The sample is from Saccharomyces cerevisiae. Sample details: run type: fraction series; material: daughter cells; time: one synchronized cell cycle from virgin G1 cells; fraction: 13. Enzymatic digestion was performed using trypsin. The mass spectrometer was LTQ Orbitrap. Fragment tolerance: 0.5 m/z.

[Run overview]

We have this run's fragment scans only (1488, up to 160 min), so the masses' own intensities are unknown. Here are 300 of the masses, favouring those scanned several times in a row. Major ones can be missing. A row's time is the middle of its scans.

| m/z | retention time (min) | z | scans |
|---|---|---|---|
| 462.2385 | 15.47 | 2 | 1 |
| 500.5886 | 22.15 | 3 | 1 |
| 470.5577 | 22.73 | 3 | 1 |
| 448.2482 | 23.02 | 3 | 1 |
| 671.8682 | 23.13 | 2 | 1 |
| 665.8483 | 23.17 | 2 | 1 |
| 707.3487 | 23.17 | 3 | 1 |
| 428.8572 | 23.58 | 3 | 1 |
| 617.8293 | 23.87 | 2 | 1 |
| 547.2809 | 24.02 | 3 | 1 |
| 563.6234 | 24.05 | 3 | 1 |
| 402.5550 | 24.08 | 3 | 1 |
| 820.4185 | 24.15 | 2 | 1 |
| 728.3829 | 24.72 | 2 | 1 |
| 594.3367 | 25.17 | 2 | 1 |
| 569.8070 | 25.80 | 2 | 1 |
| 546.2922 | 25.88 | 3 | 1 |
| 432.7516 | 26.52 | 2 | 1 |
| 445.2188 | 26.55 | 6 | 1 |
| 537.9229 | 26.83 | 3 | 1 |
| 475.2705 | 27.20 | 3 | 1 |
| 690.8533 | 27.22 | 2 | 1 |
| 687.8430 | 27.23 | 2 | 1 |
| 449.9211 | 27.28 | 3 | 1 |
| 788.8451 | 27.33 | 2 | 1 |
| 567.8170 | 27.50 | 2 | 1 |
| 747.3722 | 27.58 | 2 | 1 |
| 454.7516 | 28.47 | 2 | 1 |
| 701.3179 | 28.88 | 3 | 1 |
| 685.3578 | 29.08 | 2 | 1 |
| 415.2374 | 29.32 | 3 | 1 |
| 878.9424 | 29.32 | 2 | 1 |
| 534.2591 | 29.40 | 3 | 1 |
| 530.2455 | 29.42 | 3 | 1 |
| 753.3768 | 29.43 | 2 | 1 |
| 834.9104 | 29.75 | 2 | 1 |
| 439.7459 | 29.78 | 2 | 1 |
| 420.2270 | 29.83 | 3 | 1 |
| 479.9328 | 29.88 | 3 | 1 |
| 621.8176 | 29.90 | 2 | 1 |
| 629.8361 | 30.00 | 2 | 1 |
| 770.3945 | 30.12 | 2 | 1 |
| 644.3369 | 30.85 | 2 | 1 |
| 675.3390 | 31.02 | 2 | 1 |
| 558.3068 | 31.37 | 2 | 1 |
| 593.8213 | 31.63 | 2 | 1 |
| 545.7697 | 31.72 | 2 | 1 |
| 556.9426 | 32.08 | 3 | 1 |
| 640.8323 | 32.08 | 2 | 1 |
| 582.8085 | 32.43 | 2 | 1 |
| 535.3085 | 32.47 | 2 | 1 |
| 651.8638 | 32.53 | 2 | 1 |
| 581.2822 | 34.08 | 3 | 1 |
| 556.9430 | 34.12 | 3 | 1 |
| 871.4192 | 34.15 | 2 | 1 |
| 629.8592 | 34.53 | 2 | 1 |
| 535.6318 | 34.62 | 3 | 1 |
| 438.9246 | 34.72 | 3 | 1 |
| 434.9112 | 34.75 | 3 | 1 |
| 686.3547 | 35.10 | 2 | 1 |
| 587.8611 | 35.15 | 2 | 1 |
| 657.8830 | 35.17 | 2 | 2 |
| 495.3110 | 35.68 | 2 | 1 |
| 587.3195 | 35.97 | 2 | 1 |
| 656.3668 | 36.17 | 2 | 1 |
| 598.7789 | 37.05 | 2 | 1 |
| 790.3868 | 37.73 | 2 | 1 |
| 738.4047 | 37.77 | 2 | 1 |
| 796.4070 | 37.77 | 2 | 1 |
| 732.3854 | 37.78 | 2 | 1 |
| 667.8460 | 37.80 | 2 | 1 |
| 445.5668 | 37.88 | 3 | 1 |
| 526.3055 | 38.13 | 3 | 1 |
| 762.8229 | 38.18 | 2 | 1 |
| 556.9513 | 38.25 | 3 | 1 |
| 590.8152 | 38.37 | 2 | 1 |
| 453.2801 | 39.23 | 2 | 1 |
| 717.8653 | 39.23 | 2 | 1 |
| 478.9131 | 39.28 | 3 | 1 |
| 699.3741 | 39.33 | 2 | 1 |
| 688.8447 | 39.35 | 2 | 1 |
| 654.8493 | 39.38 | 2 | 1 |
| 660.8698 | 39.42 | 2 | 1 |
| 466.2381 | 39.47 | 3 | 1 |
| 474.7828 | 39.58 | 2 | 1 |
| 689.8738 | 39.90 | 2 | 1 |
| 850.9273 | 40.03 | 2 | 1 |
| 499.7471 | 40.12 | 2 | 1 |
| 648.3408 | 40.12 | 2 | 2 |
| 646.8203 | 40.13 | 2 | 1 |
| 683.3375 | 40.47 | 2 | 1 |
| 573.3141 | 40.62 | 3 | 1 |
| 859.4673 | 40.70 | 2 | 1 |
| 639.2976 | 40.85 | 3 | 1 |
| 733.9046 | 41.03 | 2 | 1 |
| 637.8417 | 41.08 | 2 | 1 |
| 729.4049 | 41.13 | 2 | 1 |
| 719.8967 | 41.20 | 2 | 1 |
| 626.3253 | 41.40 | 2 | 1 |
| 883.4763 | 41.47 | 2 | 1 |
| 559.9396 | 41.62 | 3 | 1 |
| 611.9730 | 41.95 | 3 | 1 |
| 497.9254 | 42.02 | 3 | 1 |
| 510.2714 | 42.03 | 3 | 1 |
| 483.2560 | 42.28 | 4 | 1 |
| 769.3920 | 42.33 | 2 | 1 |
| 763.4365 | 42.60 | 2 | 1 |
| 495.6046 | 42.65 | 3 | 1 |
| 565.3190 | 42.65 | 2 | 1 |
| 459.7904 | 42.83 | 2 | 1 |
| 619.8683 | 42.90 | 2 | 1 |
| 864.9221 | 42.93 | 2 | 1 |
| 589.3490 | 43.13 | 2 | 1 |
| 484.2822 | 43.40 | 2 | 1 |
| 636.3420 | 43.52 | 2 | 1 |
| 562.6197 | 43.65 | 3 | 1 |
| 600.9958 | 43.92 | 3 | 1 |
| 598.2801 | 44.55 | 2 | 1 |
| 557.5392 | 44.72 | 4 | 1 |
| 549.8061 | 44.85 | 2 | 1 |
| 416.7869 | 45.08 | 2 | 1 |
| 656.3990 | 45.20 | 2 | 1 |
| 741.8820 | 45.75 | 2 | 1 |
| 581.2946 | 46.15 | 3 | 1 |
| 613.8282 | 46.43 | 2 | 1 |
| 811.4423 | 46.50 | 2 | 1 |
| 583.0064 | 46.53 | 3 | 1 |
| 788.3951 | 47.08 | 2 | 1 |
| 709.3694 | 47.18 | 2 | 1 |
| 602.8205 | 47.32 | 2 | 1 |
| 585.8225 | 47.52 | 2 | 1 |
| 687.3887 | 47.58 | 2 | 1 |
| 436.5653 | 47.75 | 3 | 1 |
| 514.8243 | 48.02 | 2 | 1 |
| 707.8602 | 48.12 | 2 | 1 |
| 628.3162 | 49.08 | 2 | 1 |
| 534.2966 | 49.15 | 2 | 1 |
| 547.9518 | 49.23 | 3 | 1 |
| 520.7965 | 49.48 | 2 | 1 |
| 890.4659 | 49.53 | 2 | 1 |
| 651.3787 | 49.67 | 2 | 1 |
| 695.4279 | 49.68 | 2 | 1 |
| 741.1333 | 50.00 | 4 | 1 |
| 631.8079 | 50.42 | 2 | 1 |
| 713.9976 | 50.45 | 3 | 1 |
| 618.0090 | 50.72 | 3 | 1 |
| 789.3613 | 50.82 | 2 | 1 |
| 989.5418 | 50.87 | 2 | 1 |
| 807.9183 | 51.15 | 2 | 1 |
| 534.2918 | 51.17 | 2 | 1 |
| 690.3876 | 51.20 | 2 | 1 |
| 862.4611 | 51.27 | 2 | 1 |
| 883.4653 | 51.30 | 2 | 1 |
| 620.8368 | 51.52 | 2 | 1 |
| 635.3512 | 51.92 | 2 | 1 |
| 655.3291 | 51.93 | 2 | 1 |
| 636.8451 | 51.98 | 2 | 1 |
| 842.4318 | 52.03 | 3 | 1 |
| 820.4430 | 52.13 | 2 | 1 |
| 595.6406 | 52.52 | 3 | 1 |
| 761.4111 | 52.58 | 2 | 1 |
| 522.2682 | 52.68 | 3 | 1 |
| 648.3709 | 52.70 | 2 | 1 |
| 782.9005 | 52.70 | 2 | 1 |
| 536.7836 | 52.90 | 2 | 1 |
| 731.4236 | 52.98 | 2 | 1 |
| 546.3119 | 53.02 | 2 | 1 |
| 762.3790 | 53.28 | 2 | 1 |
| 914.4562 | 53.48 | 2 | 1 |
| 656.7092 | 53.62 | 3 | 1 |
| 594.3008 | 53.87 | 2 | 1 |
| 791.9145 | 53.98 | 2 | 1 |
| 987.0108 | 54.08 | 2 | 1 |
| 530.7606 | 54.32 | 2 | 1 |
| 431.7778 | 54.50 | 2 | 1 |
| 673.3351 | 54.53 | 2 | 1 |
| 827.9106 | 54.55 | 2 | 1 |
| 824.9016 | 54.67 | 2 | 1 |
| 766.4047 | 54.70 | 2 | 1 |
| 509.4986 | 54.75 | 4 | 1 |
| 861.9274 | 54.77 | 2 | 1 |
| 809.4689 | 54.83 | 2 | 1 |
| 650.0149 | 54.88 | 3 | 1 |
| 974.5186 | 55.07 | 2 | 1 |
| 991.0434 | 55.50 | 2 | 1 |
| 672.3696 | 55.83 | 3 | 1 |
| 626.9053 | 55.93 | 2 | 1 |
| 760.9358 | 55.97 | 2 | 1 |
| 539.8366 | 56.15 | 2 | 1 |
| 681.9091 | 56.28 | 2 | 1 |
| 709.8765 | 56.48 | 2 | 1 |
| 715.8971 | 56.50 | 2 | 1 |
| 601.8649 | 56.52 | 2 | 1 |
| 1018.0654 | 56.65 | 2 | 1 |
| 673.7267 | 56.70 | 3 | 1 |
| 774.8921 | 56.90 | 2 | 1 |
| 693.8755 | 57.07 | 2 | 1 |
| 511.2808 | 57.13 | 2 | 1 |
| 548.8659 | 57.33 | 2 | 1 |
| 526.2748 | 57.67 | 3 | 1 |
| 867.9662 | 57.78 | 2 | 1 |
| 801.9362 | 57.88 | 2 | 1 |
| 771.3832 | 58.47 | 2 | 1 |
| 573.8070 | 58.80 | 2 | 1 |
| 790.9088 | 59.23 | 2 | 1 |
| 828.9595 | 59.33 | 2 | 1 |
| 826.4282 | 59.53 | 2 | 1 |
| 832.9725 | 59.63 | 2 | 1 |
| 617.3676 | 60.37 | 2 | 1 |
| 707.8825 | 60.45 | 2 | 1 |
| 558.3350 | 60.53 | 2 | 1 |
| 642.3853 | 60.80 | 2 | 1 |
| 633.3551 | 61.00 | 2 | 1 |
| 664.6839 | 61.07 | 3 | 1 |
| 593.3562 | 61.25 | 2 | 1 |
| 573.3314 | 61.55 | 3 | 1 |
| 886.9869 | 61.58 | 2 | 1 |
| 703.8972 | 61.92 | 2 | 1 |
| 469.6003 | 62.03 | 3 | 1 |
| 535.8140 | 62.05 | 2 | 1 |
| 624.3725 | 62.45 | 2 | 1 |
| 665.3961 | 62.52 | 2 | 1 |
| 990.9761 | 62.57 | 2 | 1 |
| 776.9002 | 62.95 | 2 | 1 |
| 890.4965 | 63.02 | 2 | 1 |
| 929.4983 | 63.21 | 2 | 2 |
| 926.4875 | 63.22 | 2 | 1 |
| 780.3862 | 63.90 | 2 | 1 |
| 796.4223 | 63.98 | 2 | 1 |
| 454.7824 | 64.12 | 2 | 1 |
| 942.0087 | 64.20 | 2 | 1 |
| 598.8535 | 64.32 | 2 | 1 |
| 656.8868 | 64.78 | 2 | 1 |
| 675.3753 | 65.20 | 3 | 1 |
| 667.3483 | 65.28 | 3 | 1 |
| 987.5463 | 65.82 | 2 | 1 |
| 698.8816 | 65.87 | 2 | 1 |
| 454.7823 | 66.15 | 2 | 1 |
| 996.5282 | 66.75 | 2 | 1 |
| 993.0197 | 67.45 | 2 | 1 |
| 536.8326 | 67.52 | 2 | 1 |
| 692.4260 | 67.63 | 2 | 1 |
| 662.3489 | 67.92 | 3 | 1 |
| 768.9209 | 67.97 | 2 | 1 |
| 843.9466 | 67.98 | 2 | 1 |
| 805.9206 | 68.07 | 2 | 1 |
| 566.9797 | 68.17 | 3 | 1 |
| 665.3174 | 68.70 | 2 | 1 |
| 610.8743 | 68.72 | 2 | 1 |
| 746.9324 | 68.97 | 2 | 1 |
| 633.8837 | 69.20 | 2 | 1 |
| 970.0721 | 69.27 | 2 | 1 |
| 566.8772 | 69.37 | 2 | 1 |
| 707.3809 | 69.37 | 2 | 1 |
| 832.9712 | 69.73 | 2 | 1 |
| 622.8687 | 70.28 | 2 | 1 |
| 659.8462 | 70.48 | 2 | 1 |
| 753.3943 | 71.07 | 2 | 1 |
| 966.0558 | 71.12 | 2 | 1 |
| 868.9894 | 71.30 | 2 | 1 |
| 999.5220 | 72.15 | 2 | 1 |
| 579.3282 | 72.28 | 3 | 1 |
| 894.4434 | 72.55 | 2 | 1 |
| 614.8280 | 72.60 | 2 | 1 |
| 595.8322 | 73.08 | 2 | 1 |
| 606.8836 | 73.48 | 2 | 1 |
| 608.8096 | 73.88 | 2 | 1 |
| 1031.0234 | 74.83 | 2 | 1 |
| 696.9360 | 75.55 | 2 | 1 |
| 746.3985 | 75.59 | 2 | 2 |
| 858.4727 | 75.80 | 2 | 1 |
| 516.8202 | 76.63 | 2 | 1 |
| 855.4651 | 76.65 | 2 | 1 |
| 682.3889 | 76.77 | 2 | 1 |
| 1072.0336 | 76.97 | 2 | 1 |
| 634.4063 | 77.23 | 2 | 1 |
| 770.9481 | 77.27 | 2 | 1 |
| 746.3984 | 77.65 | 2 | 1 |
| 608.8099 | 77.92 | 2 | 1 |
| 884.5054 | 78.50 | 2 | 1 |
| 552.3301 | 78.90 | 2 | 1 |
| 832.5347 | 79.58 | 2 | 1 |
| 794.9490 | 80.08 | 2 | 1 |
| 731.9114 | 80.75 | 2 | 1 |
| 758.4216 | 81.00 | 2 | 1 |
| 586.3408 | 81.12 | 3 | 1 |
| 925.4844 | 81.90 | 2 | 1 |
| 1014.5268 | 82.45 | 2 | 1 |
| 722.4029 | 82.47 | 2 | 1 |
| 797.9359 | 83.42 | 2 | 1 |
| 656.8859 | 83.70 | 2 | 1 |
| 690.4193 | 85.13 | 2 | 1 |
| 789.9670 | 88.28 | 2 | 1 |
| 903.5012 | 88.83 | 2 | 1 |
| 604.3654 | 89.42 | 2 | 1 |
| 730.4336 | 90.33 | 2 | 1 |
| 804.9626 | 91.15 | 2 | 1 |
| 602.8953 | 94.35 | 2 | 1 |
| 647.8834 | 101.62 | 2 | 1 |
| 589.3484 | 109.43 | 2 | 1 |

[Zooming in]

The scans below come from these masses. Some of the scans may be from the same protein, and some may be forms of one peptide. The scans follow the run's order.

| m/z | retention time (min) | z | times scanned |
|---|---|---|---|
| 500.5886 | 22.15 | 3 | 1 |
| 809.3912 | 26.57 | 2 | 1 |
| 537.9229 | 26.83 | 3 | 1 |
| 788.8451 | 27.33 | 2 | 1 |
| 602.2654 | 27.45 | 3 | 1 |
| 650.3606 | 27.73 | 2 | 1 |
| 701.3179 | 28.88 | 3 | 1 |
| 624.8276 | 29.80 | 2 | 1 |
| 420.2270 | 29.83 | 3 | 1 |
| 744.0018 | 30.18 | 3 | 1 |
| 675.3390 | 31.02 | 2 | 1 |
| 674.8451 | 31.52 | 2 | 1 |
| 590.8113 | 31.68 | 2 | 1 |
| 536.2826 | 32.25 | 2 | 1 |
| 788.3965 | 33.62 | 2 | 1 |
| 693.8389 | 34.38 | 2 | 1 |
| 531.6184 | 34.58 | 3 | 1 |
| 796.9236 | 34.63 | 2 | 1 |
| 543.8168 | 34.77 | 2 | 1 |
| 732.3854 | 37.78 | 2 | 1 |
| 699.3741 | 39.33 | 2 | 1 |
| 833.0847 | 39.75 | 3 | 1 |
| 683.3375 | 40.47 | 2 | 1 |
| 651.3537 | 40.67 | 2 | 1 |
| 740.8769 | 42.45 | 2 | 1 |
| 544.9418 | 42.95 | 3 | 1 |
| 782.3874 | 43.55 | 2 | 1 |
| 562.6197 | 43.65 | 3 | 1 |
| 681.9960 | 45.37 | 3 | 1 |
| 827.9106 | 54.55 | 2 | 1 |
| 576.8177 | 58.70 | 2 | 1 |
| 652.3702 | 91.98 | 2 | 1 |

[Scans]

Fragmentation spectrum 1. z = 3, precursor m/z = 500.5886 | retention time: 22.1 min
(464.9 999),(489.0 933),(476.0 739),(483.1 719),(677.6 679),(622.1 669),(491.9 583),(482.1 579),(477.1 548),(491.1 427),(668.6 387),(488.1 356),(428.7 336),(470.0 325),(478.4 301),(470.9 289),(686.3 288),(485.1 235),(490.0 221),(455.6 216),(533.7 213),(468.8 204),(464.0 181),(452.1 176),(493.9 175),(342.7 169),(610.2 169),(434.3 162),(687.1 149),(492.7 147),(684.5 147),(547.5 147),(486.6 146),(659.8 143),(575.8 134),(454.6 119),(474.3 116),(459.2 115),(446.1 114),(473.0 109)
Interpreted peaks: [(434.3, "y4"), (547.5, "y5"), (684.5, "y6"), (342.7, "y6^2+"), (489.0, "y8^2+"), (622.1, "y10^2+"), (686.3, "y11^2+"), (533.7, "b8^2+"), (677.6, "b11^2+")]
Top hit: KEHEYEHLTSVK
P(correct): 99%
Competing matches: none found

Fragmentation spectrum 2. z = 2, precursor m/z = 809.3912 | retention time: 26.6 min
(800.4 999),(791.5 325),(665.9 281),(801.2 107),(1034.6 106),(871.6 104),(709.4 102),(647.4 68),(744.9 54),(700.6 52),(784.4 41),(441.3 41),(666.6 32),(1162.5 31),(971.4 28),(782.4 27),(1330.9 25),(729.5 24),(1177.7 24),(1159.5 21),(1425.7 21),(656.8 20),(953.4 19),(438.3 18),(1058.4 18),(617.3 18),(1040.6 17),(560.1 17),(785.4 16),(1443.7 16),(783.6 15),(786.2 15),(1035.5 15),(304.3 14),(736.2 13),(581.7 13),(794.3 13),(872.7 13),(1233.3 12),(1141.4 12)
Interpreted peaks: [(647.4, "y5"), (784.4, "y6"), (871.6, "y7"), (1034.6, "y8"), (1162.5, "y9"), (1330.9, "y11"), (665.9, "y11^2+"), (709.4, "y12^2+"), (744.9, "y13^2+"), (971.4, "b9"), (700.6, "y12-18^2+"), (729.5, "b7-18"), (800.4, "parent-18^2+"), (785.4, "y6 M+1"), (872.7, "y7 M+1"), (1035.5, "y8 M+1")]
Top hit: EASPAQYSHSLHER[Label:13C(6)]
P(correct): 99%
Competing matches: none found

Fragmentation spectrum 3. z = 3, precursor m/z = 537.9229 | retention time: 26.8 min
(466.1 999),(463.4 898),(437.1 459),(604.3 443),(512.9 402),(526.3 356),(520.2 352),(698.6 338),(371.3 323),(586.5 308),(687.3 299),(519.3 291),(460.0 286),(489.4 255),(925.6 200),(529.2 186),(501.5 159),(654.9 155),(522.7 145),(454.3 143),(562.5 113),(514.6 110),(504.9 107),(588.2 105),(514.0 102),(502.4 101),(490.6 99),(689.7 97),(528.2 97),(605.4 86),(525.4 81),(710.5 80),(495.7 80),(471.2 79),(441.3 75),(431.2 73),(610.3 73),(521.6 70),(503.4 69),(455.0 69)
Interpreted peaks: [(489.4, "y4"), (604.3, "y5"), (371.3, "y6^2+"), (925.6, "y8"), (463.4, "y8^2+"), (512.9, "y9^2+"), (586.5, "y10^2+"), (654.9, "y11^2+"), (437.1, "y11^3+"), (698.6, "y12^2+"), (466.1, "y12^3+"), (441.3, "b4"), (588.2, "b5"), (687.3, "b6"), (504.9, "b9^2+"), (562.5, "b10^2+"), (471.2, "y4-18"), (454.3, "y8-18^2+"), (610.3, "b11-18^2+"), (710.5, "b13-18^2+"), (605.4, "y5 M+1")]
Top hit: SESHFVPSHDNSIR
P(correct): 99%
Competing matches: none found

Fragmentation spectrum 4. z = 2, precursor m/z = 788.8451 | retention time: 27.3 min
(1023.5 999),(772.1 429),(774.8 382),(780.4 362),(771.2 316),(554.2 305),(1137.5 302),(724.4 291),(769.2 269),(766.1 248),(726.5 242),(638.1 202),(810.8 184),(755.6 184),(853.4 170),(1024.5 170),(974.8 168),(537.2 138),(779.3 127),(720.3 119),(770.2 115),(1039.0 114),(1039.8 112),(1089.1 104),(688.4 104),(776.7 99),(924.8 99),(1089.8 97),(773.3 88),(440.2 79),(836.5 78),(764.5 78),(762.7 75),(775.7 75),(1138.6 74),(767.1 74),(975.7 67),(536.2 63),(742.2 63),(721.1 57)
Interpreted peaks: [(724.4, "y6"), (1023.5, "y9"), (1137.5, "y10"), (638.1, "y11^2+"), (688.4, "y12^2+"), (440.2, "b4"), (554.2, "b5"), (853.4, "b8"), (536.2, "b5-18"), (537.2, "b5-17"), (720.3, "b7-18"), (836.5, "b8-17"), (721.1, "b7-18 M+1"), (1024.5, "y9 M+1"), (1138.6, "y10 M+1")]
Top hit: NSTHNPSDNQFGMK
P(correct): 90%
Competing matches: none found

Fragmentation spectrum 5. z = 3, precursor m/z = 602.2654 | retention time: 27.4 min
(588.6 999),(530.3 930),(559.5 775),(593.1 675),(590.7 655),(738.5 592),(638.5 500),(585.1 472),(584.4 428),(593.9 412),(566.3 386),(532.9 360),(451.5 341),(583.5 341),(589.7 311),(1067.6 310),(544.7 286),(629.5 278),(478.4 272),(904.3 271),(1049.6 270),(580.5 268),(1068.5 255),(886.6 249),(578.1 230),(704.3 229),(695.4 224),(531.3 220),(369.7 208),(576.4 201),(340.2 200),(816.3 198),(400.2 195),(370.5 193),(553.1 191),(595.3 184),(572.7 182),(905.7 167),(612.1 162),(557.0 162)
Interpreted peaks: [(530.3, "y4"), (738.5, "y6"), (451.5, "y7^2+"), (532.9, "y8^2+"), (559.5, "y13^3+"), (400.2, "b3"), (904.3, "b7"), (1067.6, "b8"), (638.5, "b10^2+"), (816.3, "b13^2+"), (595.3, "b5-17"), (1049.6, "b8-18"), (629.5, "b10-18^2+"), (531.3, "y4 M+1"), (1068.5, "b8 M+1")]
Top hit: ERNPDEYYHAMHSR
P(correct): 99%
Competing matches: none found

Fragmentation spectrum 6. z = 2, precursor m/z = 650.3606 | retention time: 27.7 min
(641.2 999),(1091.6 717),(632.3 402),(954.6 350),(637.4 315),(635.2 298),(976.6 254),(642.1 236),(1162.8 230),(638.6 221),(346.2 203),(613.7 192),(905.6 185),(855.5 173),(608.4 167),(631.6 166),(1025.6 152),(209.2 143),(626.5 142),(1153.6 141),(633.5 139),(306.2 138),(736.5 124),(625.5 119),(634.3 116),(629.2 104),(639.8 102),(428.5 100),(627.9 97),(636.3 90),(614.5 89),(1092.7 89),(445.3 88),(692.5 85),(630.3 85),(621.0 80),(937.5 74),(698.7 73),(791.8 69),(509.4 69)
Interpreted peaks: [(692.5, "y6"), (791.8, "y7"), (905.6, "y8"), (976.6, "y9"), (1091.6, "y10"), (1162.8, "y11"), (209.2, "b2"), (509.4, "b5"), (608.4, "b6"), (736.5, "b7"), (306.2, "b3-18"), (641.2, "parent-18^2+"), (1092.7, "y10 M+1")]
Top hit: HADANVQLVAQK[Label:13C(6)]
P(correct): 99%
Competing matches: none found

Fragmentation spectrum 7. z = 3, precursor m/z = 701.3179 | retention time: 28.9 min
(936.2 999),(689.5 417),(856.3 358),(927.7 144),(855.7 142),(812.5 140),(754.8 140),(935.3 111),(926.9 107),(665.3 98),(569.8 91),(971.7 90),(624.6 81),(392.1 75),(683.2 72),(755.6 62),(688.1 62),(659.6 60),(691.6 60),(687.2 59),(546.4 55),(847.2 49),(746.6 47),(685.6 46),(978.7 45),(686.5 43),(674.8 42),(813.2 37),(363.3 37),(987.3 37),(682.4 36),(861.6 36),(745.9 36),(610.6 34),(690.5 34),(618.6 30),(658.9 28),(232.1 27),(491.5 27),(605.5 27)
Interpreted peaks: [(363.3, "y3"), (546.4, "y9^2+"), (674.8, "y11^2+"), (754.8, "y12^2+"), (812.5, "y13^2+"), (856.3, "y14^2+"), (936.2, "y15^2+"), (624.6, "y15^3+"), (971.7, "y16^2+"), (232.1, "b2"), (392.1, "b3"), (926.9, "y15-18^2+")]
Top hit: C[Carbamidomethyl]AC[Carbamidomethyl]SDC[Carbamidomethyl]QESC[Carbamidomethyl]PHLK[Label:13C(6)]PLK[Label:13C(6)]
P(correct): 99%
Competing matches: none found

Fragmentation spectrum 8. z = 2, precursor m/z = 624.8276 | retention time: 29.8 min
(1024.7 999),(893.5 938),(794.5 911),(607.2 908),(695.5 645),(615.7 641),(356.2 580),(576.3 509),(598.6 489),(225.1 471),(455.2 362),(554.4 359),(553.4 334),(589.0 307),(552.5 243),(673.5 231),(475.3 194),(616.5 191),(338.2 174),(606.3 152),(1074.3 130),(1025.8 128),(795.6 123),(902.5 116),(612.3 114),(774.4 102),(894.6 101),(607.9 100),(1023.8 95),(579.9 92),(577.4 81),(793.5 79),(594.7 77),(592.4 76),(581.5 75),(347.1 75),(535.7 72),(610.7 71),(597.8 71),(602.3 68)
Interpreted peaks: [(695.5, "y6"), (794.5, "y7"), (893.5, "y8"), (1024.7, "y9"), (581.5, "y10^2+"), (225.1, "b2"), (356.2, "b3"), (455.2, "b4"), (554.4, "b5"), (338.2, "b3-18"), (615.7, "parent-18^2+"), (795.6, "y7 M+1"), (894.6, "y8 M+1"), (1025.8, "y9 M+1")]
Top hit: SHMVVLTQGDR[Label:13C(6)]
P(correct): 99%
Competing matches: none found

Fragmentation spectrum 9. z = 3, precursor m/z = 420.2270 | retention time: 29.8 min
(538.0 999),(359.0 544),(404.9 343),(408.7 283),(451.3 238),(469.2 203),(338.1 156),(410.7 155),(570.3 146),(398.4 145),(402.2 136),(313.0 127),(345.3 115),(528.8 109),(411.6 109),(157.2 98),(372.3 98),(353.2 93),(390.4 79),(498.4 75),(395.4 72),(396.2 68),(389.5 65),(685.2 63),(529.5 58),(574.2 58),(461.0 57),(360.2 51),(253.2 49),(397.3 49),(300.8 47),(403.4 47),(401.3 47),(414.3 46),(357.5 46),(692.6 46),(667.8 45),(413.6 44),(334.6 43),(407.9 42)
Interpreted peaks: [(570.3, "y4"), (469.2, "y7^2+"), (538.0, "y8^2+"), (359.0, "y8^3+"), (574.2, "b5"), (345.3, "b6^2+"), (528.8, "y8-18^2+"), (157.2, "a2")]
Top hit: AIHDHDLIYR[Label:13C(6)]
P(correct): 99%
Competing matches: none found

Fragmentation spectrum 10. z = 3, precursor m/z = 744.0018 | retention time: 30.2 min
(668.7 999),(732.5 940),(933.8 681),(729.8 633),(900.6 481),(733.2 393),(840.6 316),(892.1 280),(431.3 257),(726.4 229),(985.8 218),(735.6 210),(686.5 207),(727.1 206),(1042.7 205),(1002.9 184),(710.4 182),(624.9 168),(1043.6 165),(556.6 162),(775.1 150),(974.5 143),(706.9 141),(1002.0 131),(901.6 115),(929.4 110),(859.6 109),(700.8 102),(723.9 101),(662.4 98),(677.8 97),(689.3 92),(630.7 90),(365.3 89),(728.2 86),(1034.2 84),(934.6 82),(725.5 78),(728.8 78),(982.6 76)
Interpreted peaks: [(431.3, "y4"), (859.6, "y8"), (974.5, "y9"), (624.9, "y11^2+"), (775.1, "y13^2+"), (840.6, "y14^2+"), (933.8, "y15^2+"), (1002.0, "y16^2+"), (668.7, "y16^3+"), (365.3, "b3"), (982.6, "b7"), (686.5, "b10^2+"), (900.6, "b14^2+"), (929.4, "b15^2+"), (985.8, "b16^2+"), (1042.7, "b17^2+"), (726.4, "y7-18")]
Top hit: INHWMYHHHDDTPDGINK
P(correct): 99%
Competing matches: none found

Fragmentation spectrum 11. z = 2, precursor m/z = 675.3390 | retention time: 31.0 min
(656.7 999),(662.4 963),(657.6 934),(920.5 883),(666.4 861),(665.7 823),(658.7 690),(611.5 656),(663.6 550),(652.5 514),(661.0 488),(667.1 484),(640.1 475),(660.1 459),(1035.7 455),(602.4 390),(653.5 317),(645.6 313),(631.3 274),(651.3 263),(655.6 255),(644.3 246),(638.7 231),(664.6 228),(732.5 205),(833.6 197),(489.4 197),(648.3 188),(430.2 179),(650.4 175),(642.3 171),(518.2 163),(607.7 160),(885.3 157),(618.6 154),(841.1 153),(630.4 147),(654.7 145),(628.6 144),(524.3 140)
Interpreted peaks: [(489.4, "y4"), (618.6, "y5"), (833.6, "y7"), (920.5, "y8"), (1035.7, "y9"), (611.5, "y10^2+"), (640.1, "y11^2+"), (430.2, "b4"), (732.5, "y6 or b7"), (666.4, "parent-18^2+")]
Top hit: AGWDSTNETIKK
P(correct): 99%
Competing matches: none found

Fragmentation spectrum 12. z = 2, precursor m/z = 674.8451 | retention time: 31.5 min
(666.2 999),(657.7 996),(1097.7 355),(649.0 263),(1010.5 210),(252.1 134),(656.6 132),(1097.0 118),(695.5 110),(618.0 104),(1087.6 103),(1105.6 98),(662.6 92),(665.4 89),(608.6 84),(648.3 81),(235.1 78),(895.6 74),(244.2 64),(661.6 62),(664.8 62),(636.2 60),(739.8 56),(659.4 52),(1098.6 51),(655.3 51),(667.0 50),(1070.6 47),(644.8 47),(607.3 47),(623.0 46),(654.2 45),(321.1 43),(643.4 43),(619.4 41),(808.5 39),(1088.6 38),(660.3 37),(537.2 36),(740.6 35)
Interpreted peaks: [(537.2, "y5"), (608.6, "y6"), (695.5, "y7"), (808.5, "y8"), (895.6, "y9"), (1010.5, "y10"), (1097.7, "y11"), (618.0, "y12^2+"), (252.1, "b2"), (654.2, "b6"), (235.1, "b2-17"), (321.1, "b3-18"), (636.2, "b6-18"), (666.2, "parent-18^2+"), (1098.6, "y11 M+1")]
Top hit: NHSDSISASSLPK[Label:13C(6)]
P(correct): 99%
Competing matches: none found

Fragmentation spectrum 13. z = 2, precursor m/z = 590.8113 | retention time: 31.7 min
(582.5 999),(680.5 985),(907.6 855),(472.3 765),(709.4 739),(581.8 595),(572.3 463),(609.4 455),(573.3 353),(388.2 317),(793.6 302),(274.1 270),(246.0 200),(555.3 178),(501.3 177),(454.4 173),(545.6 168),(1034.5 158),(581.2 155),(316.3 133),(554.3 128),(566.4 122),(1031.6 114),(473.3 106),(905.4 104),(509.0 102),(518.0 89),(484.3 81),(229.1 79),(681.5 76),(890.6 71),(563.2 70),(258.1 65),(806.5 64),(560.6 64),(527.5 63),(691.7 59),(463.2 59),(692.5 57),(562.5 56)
Interpreted peaks: [(472.3, "y4"), (609.4, "y5"), (680.5, "y6"), (793.6, "y7"), (907.6, "y8"), (274.1, "b2"), (388.2, "b3"), (501.3, "b4"), (572.3, "b5"), (709.4, "b6"), (806.5, "b7"), (905.4, "b8"), (1034.5, "b9"), (518.0, "b9^2+"), (258.1, "y2-18"), (890.6, "y8-17"), (484.3, "b4-17"), (554.3, "b5-18"), (555.3, "b5-17"), (454.4, "y8^2+ or y4-18"), (581.8, "parent-18^2+"), (681.5, "y6 M+1")]
Top hit: C[Carbamidomethyl]LNIAHPVEK
P(correct): 99%
Competing matches: none found

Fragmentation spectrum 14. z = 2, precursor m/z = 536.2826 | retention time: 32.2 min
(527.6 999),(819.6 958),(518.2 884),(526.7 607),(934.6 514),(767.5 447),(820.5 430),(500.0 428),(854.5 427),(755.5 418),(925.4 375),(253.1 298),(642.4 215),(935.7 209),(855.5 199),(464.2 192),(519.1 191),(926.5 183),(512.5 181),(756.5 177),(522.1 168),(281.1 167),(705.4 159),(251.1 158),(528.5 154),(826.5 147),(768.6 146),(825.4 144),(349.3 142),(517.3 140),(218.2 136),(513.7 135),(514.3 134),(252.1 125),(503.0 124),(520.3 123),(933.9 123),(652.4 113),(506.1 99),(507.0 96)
Interpreted peaks: [(218.2, "y2"), (705.4, "y6"), (819.6, "y7"), (934.6, "y8"), (253.1, "b2"), (514.3, "b4"), (642.4, "b5"), (755.5, "b6"), (854.5, "b7"), (925.4, "b8"), (349.3, "b3-18"), (527.6, "parent-18^2+"), (756.5, "b6 M+1"), (820.5, "y7 M+1"), (855.5, "b7 M+1"), (926.5, "b8 M+1"), (935.7, "y8 M+1")]
Top hit: HDNFQIVAK
P(correct): 99%
Competing matches: none found

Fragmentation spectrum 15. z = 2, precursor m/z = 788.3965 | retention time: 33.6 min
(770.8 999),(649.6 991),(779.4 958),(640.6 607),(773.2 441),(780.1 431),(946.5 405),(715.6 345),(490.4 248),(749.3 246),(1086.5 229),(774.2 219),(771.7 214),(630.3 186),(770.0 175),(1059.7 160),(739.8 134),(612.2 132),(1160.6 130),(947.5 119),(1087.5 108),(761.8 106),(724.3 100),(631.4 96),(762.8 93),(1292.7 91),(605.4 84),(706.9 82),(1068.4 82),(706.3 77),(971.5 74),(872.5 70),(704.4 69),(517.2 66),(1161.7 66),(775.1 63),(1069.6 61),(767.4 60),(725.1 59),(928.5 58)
Interpreted peaks: [(490.4, "y4"), (605.4, "y5"), (704.4, "y6"), (946.5, "y8"), (1059.7, "y9"), (1160.6, "y10"), (649.6, "y11^2+"), (706.9, "y12^2+"), (517.2, "b4"), (630.3, "b5"), (872.5, "b7"), (971.5, "b8"), (1086.5, "b9"), (928.5, "y8-18"), (640.6, "y11-18^2+"), (612.2, "b5-18"), (1068.4, "b9-18"), (779.4, "parent-18^2+"), (631.4, "b5 M+1"), (947.5, "y8 M+1"), (1087.5, "b9 M+1"), (1161.7, "y10 M+1")]
Top hit: YDHTINQVDSLHK[Label:13C(6)]
P(correct): 99%
Competing matches: none found

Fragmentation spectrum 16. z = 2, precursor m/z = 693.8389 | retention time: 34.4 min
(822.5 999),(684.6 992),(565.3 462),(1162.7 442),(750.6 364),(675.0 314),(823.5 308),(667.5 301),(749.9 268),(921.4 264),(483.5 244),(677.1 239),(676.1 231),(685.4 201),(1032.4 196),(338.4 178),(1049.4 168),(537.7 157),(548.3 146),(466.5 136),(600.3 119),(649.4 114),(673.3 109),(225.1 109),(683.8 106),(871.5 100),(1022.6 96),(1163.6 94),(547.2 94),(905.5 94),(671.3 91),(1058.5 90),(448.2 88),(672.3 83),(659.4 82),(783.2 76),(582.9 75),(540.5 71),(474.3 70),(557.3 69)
Interpreted peaks: [(822.5, "y8"), (921.4, "y9"), (1049.4, "y10"), (1162.7, "y11"), (225.1, "b2"), (338.4, "b3"), (466.5, "b4"), (565.3, "b5"), (1022.6, "b10"), (448.2, "b4-18"), (547.2, "b5-18"), (548.3, "b5-17"), (684.6, "parent-18^2+"), (823.5, "y8 M+1"), (1163.6, "y11 M+1")]
Top hit: SHLQVPSTGDSMK
P(correct): 99%
Competing matches: none found

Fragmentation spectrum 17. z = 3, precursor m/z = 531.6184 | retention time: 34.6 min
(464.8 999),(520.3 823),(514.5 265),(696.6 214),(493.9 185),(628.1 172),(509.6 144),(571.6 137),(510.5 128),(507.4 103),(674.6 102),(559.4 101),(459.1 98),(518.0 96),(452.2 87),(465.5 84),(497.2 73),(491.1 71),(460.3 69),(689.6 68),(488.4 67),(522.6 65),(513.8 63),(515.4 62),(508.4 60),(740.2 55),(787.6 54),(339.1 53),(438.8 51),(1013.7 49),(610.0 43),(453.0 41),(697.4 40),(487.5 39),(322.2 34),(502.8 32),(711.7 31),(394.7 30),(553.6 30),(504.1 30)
Interpreted peaks: [(488.4, "y4"), (559.4, "y5"), (674.6, "y6"), (787.6, "y7"), (459.1, "y8^2+"), (1013.7, "y9"), (507.4, "y9^2+"), (571.6, "y10^2+"), (628.1, "y11^2+"), (696.6, "y12^2+"), (464.8, "y12^3+"), (740.2, "y13^2+"), (493.9, "y13^3+"), (518.0, "b9^2+"), (553.6, "b10^2+"), (610.0, "b11^2+"), (322.2, "b3-17"), (452.2, "b4 or b8-17^2+")]
Top hit: NSHIKPELDALNNK
P(correct): 99%
Competing matches: none found

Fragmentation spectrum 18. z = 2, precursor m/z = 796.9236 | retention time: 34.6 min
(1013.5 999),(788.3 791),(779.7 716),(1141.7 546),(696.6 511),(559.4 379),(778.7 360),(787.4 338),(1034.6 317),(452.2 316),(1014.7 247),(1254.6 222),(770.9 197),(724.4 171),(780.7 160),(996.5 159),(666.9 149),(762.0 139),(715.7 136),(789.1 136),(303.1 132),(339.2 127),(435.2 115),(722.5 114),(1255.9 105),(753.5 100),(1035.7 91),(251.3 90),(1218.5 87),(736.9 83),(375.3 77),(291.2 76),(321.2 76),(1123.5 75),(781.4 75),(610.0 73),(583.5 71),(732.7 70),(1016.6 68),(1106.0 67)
Same neutral mass as scan 17, at another charge and at about the same time. Shared peaks include scan 17's b11^2+, y5, y7, y9 and y12^2+.
Interpreted peaks: [(375.3, "y3"), (559.4, "y5"), (787.4, "y7"), (1013.5, "y9"), (1141.7, "y10"), (1254.6, "y11"), (696.6, "y12^2+"), (339.2, "b3"), (452.2, "b4"), (1034.6, "b9"), (1218.5, "b11"), (610.0, "b11^2+"), (666.9, "b12^2+"), (996.5, "y9-17"), (1123.5, "y10-18"), (321.2, "b3-18"), (435.2, "b4-17"), (1016.6, "b9-18"), (788.3, "parent-18^2+"), (1014.7, "y9 M+1"), (1035.7, "b9 M+1")]
Top hit: NSHIKPELDALNNK
P(correct): 99%
Competing matches: none found

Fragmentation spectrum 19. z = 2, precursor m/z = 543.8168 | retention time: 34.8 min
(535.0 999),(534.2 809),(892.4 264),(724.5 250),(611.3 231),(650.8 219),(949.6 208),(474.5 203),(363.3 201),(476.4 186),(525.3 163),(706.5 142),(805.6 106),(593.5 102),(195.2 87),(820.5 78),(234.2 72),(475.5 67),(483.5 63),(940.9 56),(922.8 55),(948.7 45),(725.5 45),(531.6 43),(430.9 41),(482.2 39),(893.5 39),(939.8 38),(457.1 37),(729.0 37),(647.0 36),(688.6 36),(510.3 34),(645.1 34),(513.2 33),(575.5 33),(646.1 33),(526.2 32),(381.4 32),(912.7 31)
Interpreted peaks: [(363.3, "y3"), (476.4, "y4"), (706.5, "y6"), (805.6, "y7"), (892.4, "y8"), (949.6, "y9"), (195.2, "b2"), (482.2, "b5"), (611.3, "b6"), (724.5, "b7"), (688.6, "y6-18"), (593.5, "b6-18"), (535.0, "parent-18^2+"), (725.5, "b7 M+1"), (893.5, "y8 M+1")]
Top hit: HGSVTEIPLK[Label:13C(6)]
P(correct): 99%
Competing matches: none found

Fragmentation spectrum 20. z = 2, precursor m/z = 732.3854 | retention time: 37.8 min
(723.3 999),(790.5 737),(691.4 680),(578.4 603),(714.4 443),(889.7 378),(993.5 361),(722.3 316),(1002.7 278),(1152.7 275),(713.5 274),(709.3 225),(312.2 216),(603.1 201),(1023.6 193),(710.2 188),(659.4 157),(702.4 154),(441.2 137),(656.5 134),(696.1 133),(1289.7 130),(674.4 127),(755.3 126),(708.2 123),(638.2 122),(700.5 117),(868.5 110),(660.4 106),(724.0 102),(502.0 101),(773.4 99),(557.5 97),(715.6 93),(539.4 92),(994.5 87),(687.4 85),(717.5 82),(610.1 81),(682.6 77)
Interpreted peaks: [(312.2, "y2"), (441.2, "y3"), (578.4, "y4"), (691.4, "y5"), (790.5, "y6"), (889.7, "y7"), (1002.7, "y8"), (502.0, "y8^2+"), (610.1, "y10^2+"), (674.4, "b7"), (773.4, "b8"), (1023.6, "b10"), (1152.7, "b11"), (1289.7, "b12"), (868.5, "b9-18"), (723.3, "parent-18^2+")]
Top hit: SGTTDLVVLHEHR
P(correct): 99%
Competing matches: none found

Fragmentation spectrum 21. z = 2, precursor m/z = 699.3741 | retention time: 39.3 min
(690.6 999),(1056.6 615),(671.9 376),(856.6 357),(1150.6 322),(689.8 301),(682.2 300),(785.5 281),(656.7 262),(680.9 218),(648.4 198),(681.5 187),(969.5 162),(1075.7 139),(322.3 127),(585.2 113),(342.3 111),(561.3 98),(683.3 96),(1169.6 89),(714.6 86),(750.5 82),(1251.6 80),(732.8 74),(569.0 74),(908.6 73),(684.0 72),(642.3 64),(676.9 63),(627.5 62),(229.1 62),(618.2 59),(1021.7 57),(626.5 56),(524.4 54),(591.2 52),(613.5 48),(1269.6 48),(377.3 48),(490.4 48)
Interpreted peaks: [(377.3, "y3"), (490.4, "y4"), (561.3, "y5"), (648.4, "y6"), (785.5, "y7"), (856.6, "y8"), (969.5, "y9"), (1056.6, "y10"), (1169.6, "y11"), (642.3, "y12^2+"), (229.1, "b2"), (342.3, "b3"), (613.5, "b6"), (750.5, "b7"), (908.6, "b9"), (1021.7, "b10"), (1150.6, "b11"), (1251.6, "b12"), (626.5, "b12^2+"), (524.4, "b5-18"), (585.2, "y11^2+ or a6"), (690.6, "parent-18^2+")]
Top hit: NNISLAHSALETK
P(correct): 99%
Competing matches: none found

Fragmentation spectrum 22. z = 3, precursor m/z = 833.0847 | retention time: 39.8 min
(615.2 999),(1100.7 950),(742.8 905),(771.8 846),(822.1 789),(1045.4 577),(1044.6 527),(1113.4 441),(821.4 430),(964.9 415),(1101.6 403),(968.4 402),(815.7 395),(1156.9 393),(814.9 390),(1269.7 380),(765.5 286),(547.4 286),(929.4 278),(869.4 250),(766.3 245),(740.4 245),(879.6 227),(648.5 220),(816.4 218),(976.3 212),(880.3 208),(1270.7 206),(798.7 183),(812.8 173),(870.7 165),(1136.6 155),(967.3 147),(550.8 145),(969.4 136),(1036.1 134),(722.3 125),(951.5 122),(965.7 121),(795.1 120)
Interpreted peaks: [(547.4, "y5"), (648.5, "y6"), (1100.7, "y10"), (550.8, "y10^2+"), (615.2, "y11^2+"), (765.5, "y14^2+"), (814.9, "y15^2+"), (879.6, "y16^2+"), (929.4, "y17^2+"), (964.9, "y18^2+"), (1044.6, "y19^2+"), (1113.4, "y20^2+"), (742.8, "y20^3+"), (1156.9, "y21^2+"), (771.8, "y21^3+"), (795.1, "y22^3+"), (740.4, "b7"), (869.4, "b8"), (968.4, "b9"), (1269.7, "b12"), (976.3, "b18^2+"), (951.5, "b9-17"), (1136.6, "b11-18"), (722.3, "y13^2+ or b7-18"), (969.4, "b9 M+1"), (1101.6, "y10 M+1"), (1270.7, "b12 M+1")]
Top hit: NASHC[Carbamidomethyl]AVEVSVDKPQNITPTTTK
P(correct): 99%
Competing matches: none found

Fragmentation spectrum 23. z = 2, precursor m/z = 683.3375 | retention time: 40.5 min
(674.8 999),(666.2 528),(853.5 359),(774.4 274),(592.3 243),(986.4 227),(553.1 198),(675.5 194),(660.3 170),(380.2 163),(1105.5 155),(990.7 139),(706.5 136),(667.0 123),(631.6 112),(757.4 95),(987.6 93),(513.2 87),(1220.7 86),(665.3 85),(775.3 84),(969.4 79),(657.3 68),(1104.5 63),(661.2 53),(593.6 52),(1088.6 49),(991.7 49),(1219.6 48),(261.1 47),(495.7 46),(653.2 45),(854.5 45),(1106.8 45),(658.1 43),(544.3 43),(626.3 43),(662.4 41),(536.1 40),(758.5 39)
Interpreted peaks: [(380.2, "y3"), (592.3, "y5"), (706.5, "y6"), (853.5, "y7"), (990.7, "y8"), (495.7, "y8^2+"), (1104.5, "y9"), (553.1, "y9^2+"), (626.3, "y10^2+"), (513.2, "b4"), (660.3, "b5"), (774.4, "b6"), (986.4, "b8"), (757.4, "b6-17"), (969.4, "b8-17"), (674.8, "parent-18^2+"), (661.2, "b5 M+1"), (758.5, "b6-17 M+1"), (775.3, "b6 M+1"), (854.5, "y7 M+1"), (987.6, "b8 M+1"), (991.7, "y8 M+1")]
Top hit: NFNHFNPDLNK[Label:13C(6)]
P(correct): 99%
Competing matches: none found

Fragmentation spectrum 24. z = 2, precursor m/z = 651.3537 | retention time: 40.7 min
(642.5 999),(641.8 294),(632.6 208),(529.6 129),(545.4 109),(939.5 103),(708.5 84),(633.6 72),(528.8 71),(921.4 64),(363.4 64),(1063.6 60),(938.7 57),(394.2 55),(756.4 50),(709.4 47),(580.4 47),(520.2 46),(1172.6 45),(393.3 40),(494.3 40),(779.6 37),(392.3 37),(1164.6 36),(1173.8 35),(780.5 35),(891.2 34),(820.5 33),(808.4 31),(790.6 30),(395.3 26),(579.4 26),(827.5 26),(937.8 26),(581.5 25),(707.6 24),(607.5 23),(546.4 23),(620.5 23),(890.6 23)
Interpreted peaks: [(363.4, "y3"), (494.3, "y4"), (607.5, "y5"), (820.5, "y7"), (1063.6, "y9"), (1164.6, "y10"), (808.4, "b7"), (939.5, "b8"), (579.4, "b5-17"), (921.4, "b8-18"), (642.5, "parent-18^2+")]
Top hit: HTQDNVIMPLK[Label:13C(6)]
P(correct): 99%
Competing matches: none found

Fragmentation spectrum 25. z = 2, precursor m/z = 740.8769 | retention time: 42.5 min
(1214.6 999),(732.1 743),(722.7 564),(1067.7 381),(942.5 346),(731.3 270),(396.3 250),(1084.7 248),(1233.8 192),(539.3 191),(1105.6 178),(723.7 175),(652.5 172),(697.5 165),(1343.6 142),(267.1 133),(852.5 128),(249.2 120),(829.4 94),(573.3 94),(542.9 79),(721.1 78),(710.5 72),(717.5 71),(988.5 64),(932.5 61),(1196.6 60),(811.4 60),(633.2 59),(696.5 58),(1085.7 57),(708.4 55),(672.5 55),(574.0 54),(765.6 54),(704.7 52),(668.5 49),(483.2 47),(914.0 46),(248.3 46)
Interpreted peaks: [(248.3, "y2"), (539.3, "y4"), (652.5, "y5"), (852.5, "y7"), (1067.7, "y9"), (1214.6, "y10"), (1343.6, "y11"), (672.5, "y11^2+"), (267.1, "b2"), (829.4, "b7"), (942.5, "b8"), (1105.6, "b9"), (1196.6, "y10-18"), (249.2, "b2-18"), (396.3, "b3-18"), (483.2, "b4-18"), (811.4, "b7-18"), (732.1, "parent-18^2+")]
Top hit: HEFSQSIIYQTK
P(correct): 99%
Competing matches: none found

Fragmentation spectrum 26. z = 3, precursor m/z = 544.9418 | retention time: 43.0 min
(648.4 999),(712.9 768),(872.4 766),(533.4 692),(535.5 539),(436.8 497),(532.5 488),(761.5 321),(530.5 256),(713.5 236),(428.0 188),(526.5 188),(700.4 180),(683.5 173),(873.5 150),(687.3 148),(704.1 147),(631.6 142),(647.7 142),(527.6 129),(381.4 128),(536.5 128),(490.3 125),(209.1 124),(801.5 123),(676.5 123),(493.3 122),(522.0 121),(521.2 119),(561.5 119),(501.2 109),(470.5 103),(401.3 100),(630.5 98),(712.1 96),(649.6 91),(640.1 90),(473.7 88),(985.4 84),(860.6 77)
Interpreted peaks: [(490.3, "y4"), (561.5, "y5"), (648.4, "y6"), (761.5, "y7"), (381.4, "y7^2+"), (473.7, "y9^2+"), (631.6, "y12^2+"), (712.9, "y13^2+"), (209.1, "b2"), (687.3, "b6"), (801.5, "b7"), (401.3, "b7^2+"), (872.4, "b8"), (436.8, "b8^2+"), (985.4, "b9"), (493.3, "b9^2+"), (630.5, "y6-18"), (704.1, "y13-18^2+"), (649.6, "y6 M+1"), (873.5, "b8 M+1")]
Top hit: AHYDAENAISALHSK[Label:13C(6)]
P(correct): 99%
Competing matches: none found

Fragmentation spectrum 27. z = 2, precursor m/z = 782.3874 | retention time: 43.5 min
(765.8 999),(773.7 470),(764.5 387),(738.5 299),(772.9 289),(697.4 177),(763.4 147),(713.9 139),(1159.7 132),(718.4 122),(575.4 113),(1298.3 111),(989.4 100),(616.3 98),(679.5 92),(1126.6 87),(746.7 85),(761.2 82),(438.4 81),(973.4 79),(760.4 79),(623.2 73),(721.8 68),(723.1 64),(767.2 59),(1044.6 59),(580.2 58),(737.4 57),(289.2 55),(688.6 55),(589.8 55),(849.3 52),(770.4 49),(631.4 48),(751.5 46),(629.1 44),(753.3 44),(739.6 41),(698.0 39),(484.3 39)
Interpreted peaks: -
Top hit: no reliable match

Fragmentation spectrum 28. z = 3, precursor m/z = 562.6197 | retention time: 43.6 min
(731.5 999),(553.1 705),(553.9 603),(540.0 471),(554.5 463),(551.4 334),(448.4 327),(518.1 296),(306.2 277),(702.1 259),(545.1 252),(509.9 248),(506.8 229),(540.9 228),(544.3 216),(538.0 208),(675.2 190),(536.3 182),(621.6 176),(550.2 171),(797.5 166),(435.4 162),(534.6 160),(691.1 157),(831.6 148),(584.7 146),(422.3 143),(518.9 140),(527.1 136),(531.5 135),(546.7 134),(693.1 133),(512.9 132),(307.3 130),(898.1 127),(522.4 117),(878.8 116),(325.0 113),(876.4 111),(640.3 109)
Interpreted peaks: [(306.2, "y2"), (550.2, "y4"), (518.9, "y8^2+"), (554.5, "y9^2+"), (675.2, "y11^2+"), (731.5, "y12^2+"), (797.5, "b7"), (691.1, "b12^2+")]
Top hit: SHIQIAFKPNEDMR
P(correct): 98%
Competing matches: none found

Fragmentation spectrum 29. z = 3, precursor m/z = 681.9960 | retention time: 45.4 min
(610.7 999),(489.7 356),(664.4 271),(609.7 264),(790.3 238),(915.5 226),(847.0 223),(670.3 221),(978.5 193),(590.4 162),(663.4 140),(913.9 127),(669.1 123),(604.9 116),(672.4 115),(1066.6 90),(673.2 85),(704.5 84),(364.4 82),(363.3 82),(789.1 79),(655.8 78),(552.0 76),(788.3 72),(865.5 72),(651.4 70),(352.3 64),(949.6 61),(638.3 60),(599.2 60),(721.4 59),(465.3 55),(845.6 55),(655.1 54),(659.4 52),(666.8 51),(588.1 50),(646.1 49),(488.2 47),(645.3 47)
Interpreted peaks: [(721.4, "y6"), (978.5, "y8"), (489.7, "y8^2+"), (590.4, "y10^2+"), (790.3, "y14^2+"), (847.0, "y15^2+"), (915.5, "y16^2+"), (610.7, "y16^3+"), (352.3, "b3"), (465.3, "b4"), (865.5, "b8"), (1066.6, "b10"), (704.5, "y12^2+ or y6-17")]
Top hit: TIHIGDIDSNPC[Carbamidomethyl]C[Carbamidomethyl]GTHLK[Label:13C(6)]
P(correct): 90%
Competing matches: none found

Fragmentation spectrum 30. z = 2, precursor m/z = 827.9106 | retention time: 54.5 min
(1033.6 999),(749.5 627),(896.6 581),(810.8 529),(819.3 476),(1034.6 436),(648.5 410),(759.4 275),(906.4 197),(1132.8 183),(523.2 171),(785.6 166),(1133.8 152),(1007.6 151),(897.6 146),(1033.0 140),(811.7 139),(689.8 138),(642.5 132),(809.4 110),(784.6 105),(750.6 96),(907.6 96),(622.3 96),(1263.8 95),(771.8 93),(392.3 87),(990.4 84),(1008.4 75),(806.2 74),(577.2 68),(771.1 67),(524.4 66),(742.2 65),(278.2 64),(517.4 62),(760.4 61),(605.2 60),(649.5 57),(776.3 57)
Interpreted peaks: [(648.5, "y5"), (749.5, "y6"), (896.6, "y7"), (1033.6, "y8"), (517.4, "y8^2+"), (1132.8, "y9"), (1263.8, "y10"), (771.1, "y12^2+"), (278.2, "b2"), (392.3, "b3"), (523.2, "b4"), (622.3, "b5"), (759.4, "b6"), (906.4, "b7"), (1007.6, "b8"), (605.2, "b5-17"), (819.3, "parent-18^2+"), (524.4, "b4 M+1"), (649.5, "y5 M+1"), (750.6, "y6 M+1"), (760.4, "b6 M+1"), (897.6, "y7 M+1"), (907.6, "b7 M+1"), (1008.4, "b8 M+1"), (1034.6, "y8 M+1"), (1133.8, "y9 M+1")]
Top hit: NYNMVHFTPLQER[Label:13C(6)]
P(correct): 99%
Competing matches: none found

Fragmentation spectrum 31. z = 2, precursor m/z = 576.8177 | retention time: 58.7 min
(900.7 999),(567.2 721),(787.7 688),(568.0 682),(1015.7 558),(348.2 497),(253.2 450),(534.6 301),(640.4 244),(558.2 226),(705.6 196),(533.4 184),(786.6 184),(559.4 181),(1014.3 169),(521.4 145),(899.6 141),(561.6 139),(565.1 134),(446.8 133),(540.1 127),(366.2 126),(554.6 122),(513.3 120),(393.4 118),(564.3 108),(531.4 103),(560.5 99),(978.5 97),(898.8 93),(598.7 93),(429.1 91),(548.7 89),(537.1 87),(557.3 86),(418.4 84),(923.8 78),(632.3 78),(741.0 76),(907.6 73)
Interpreted peaks: [(640.4, "y5"), (787.7, "y6"), (900.7, "y7"), (1015.7, "y8"), (253.2, "b2"), (366.2, "b3"), (513.3, "b4"), (348.2, "b3-18")]
Top hit: HDIFLQFAR[Label:13C(6)]
P(correct): 98%
Competing matches: none found

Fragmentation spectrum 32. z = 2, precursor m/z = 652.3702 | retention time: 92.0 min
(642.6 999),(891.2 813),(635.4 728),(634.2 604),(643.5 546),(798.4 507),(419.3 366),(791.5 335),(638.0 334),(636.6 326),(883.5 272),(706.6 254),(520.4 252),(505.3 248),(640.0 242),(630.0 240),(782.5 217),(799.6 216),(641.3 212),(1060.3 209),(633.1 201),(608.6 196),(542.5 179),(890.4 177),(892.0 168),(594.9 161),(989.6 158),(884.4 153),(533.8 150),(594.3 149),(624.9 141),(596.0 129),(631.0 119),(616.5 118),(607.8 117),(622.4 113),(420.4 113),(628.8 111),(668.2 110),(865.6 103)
Interpreted peaks: -
Top hit: not identified

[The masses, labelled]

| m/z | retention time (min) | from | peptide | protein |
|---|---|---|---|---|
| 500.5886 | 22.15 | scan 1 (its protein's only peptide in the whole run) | KEHEYEHLTSVK | ACS1 (rests on one peptide) |
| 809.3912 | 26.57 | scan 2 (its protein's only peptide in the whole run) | EASPAQYSHSLHER[Label:13C(6)] | TAT1 (rests on one peptide) |
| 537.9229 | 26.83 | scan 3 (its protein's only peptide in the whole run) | SESHFVPSHDNSIR | EAF1 (rests on one peptide) |
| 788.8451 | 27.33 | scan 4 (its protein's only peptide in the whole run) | NSTHNPSDNQFGMK | RTT103 (rests on one peptide) |
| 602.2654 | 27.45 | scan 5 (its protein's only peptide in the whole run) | ERNPDEYYHAMHSR | UTP11 (rests on one peptide) |
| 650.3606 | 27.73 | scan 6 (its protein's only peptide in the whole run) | HADANVQLVAQK[Label:13C(6)] | SYG1 (rests on one peptide) |
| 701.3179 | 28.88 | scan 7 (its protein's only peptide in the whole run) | C[Carbamidomethyl]AC[Carbamidomethyl]SDC[Carbamidomethyl]QESC[Carbamidomethyl]PHLK[Label:13C(6)]PLK[Label:13C(6)] | NCR1 (rests on one peptide) |
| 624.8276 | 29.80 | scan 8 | SHMVVLTQGDR[Label:13C(6)] | PEP1 |
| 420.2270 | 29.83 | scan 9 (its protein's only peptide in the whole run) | AIHDHDLIYR[Label:13C(6)] | YCK3 (rests on one peptide) |
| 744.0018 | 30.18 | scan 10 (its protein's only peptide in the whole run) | INHWMYHHHDDTPDGINK | PDE2 (rests on one peptide) |
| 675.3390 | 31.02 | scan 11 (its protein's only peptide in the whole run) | AGWDSTNETIKK | ECM1 (rests on one peptide) |
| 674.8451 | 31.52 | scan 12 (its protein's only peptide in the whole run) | NHSDSISASSLPK[Label:13C(6)] | HAL5 (rests on one peptide) |
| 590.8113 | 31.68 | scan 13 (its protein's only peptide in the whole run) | C[Carbamidomethyl]LNIAHPVEK | YOL098C (rests on one peptide) |
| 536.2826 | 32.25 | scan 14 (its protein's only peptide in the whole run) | HDNFQIVAK | SLK19 (rests on one peptide) |
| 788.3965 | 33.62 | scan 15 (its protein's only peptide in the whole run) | YDHTINQVDSLHK[Label:13C(6)] | SSO1 (rests on one peptide) |
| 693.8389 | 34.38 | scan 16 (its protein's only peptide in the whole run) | SHLQVPSTGDSMK | UTP6 (rests on one peptide) |
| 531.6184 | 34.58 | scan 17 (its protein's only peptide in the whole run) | NSHIKPELDALNNK | OXA1 (rests on one peptide) |
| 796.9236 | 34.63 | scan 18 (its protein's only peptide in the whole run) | NSHIKPELDALNNK | OXA1 (rests on one peptide) |
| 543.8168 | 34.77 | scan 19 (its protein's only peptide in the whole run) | HGSVTEIPLK[Label:13C(6)] | POM152 (rests on one peptide) |
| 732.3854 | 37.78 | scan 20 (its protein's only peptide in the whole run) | SGTTDLVVLHEHR | IMP4 (rests on one peptide) |
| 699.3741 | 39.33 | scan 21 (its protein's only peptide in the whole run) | NNISLAHSALETK | COG4 (rests on one peptide) |
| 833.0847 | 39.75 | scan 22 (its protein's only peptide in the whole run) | NASHC[Carbamidomethyl]AVEVSVDKPQNITPTTTK | POL1 (rests on one peptide) |
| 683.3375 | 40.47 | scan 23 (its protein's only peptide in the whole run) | NFNHFNPDLNK[Label:13C(6)] | REF2 (rests on one peptide) |
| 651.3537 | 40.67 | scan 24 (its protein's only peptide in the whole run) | HTQDNVIMPLK[Label:13C(6)] | RIB5 (rests on one peptide) |
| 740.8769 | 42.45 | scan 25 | HEFSQSIIYQTK | PDR5 |
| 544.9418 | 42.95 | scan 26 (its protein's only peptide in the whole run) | AHYDAENAISALHSK[Label:13C(6)] | MYO1 (rests on one peptide) |
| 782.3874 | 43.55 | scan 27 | not assigned | - |
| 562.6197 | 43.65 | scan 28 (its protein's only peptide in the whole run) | SHIQIAFKPNEDMR | UBX4 (rests on one peptide) |
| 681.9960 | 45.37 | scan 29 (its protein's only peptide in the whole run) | TIHIGDIDSNPC[Carbamidomethyl]C[Carbamidomethyl]GTHLK[Label:13C(6)] | YNL040W (rests on one peptide) |
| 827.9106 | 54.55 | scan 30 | NYNMVHFTPLQER[Label:13C(6)] | GDB1 |
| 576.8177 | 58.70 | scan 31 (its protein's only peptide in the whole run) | HDIFLQFAR[Label:13C(6)] | PRD1 (rests on one peptide) |
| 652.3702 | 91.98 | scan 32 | not assigned | - |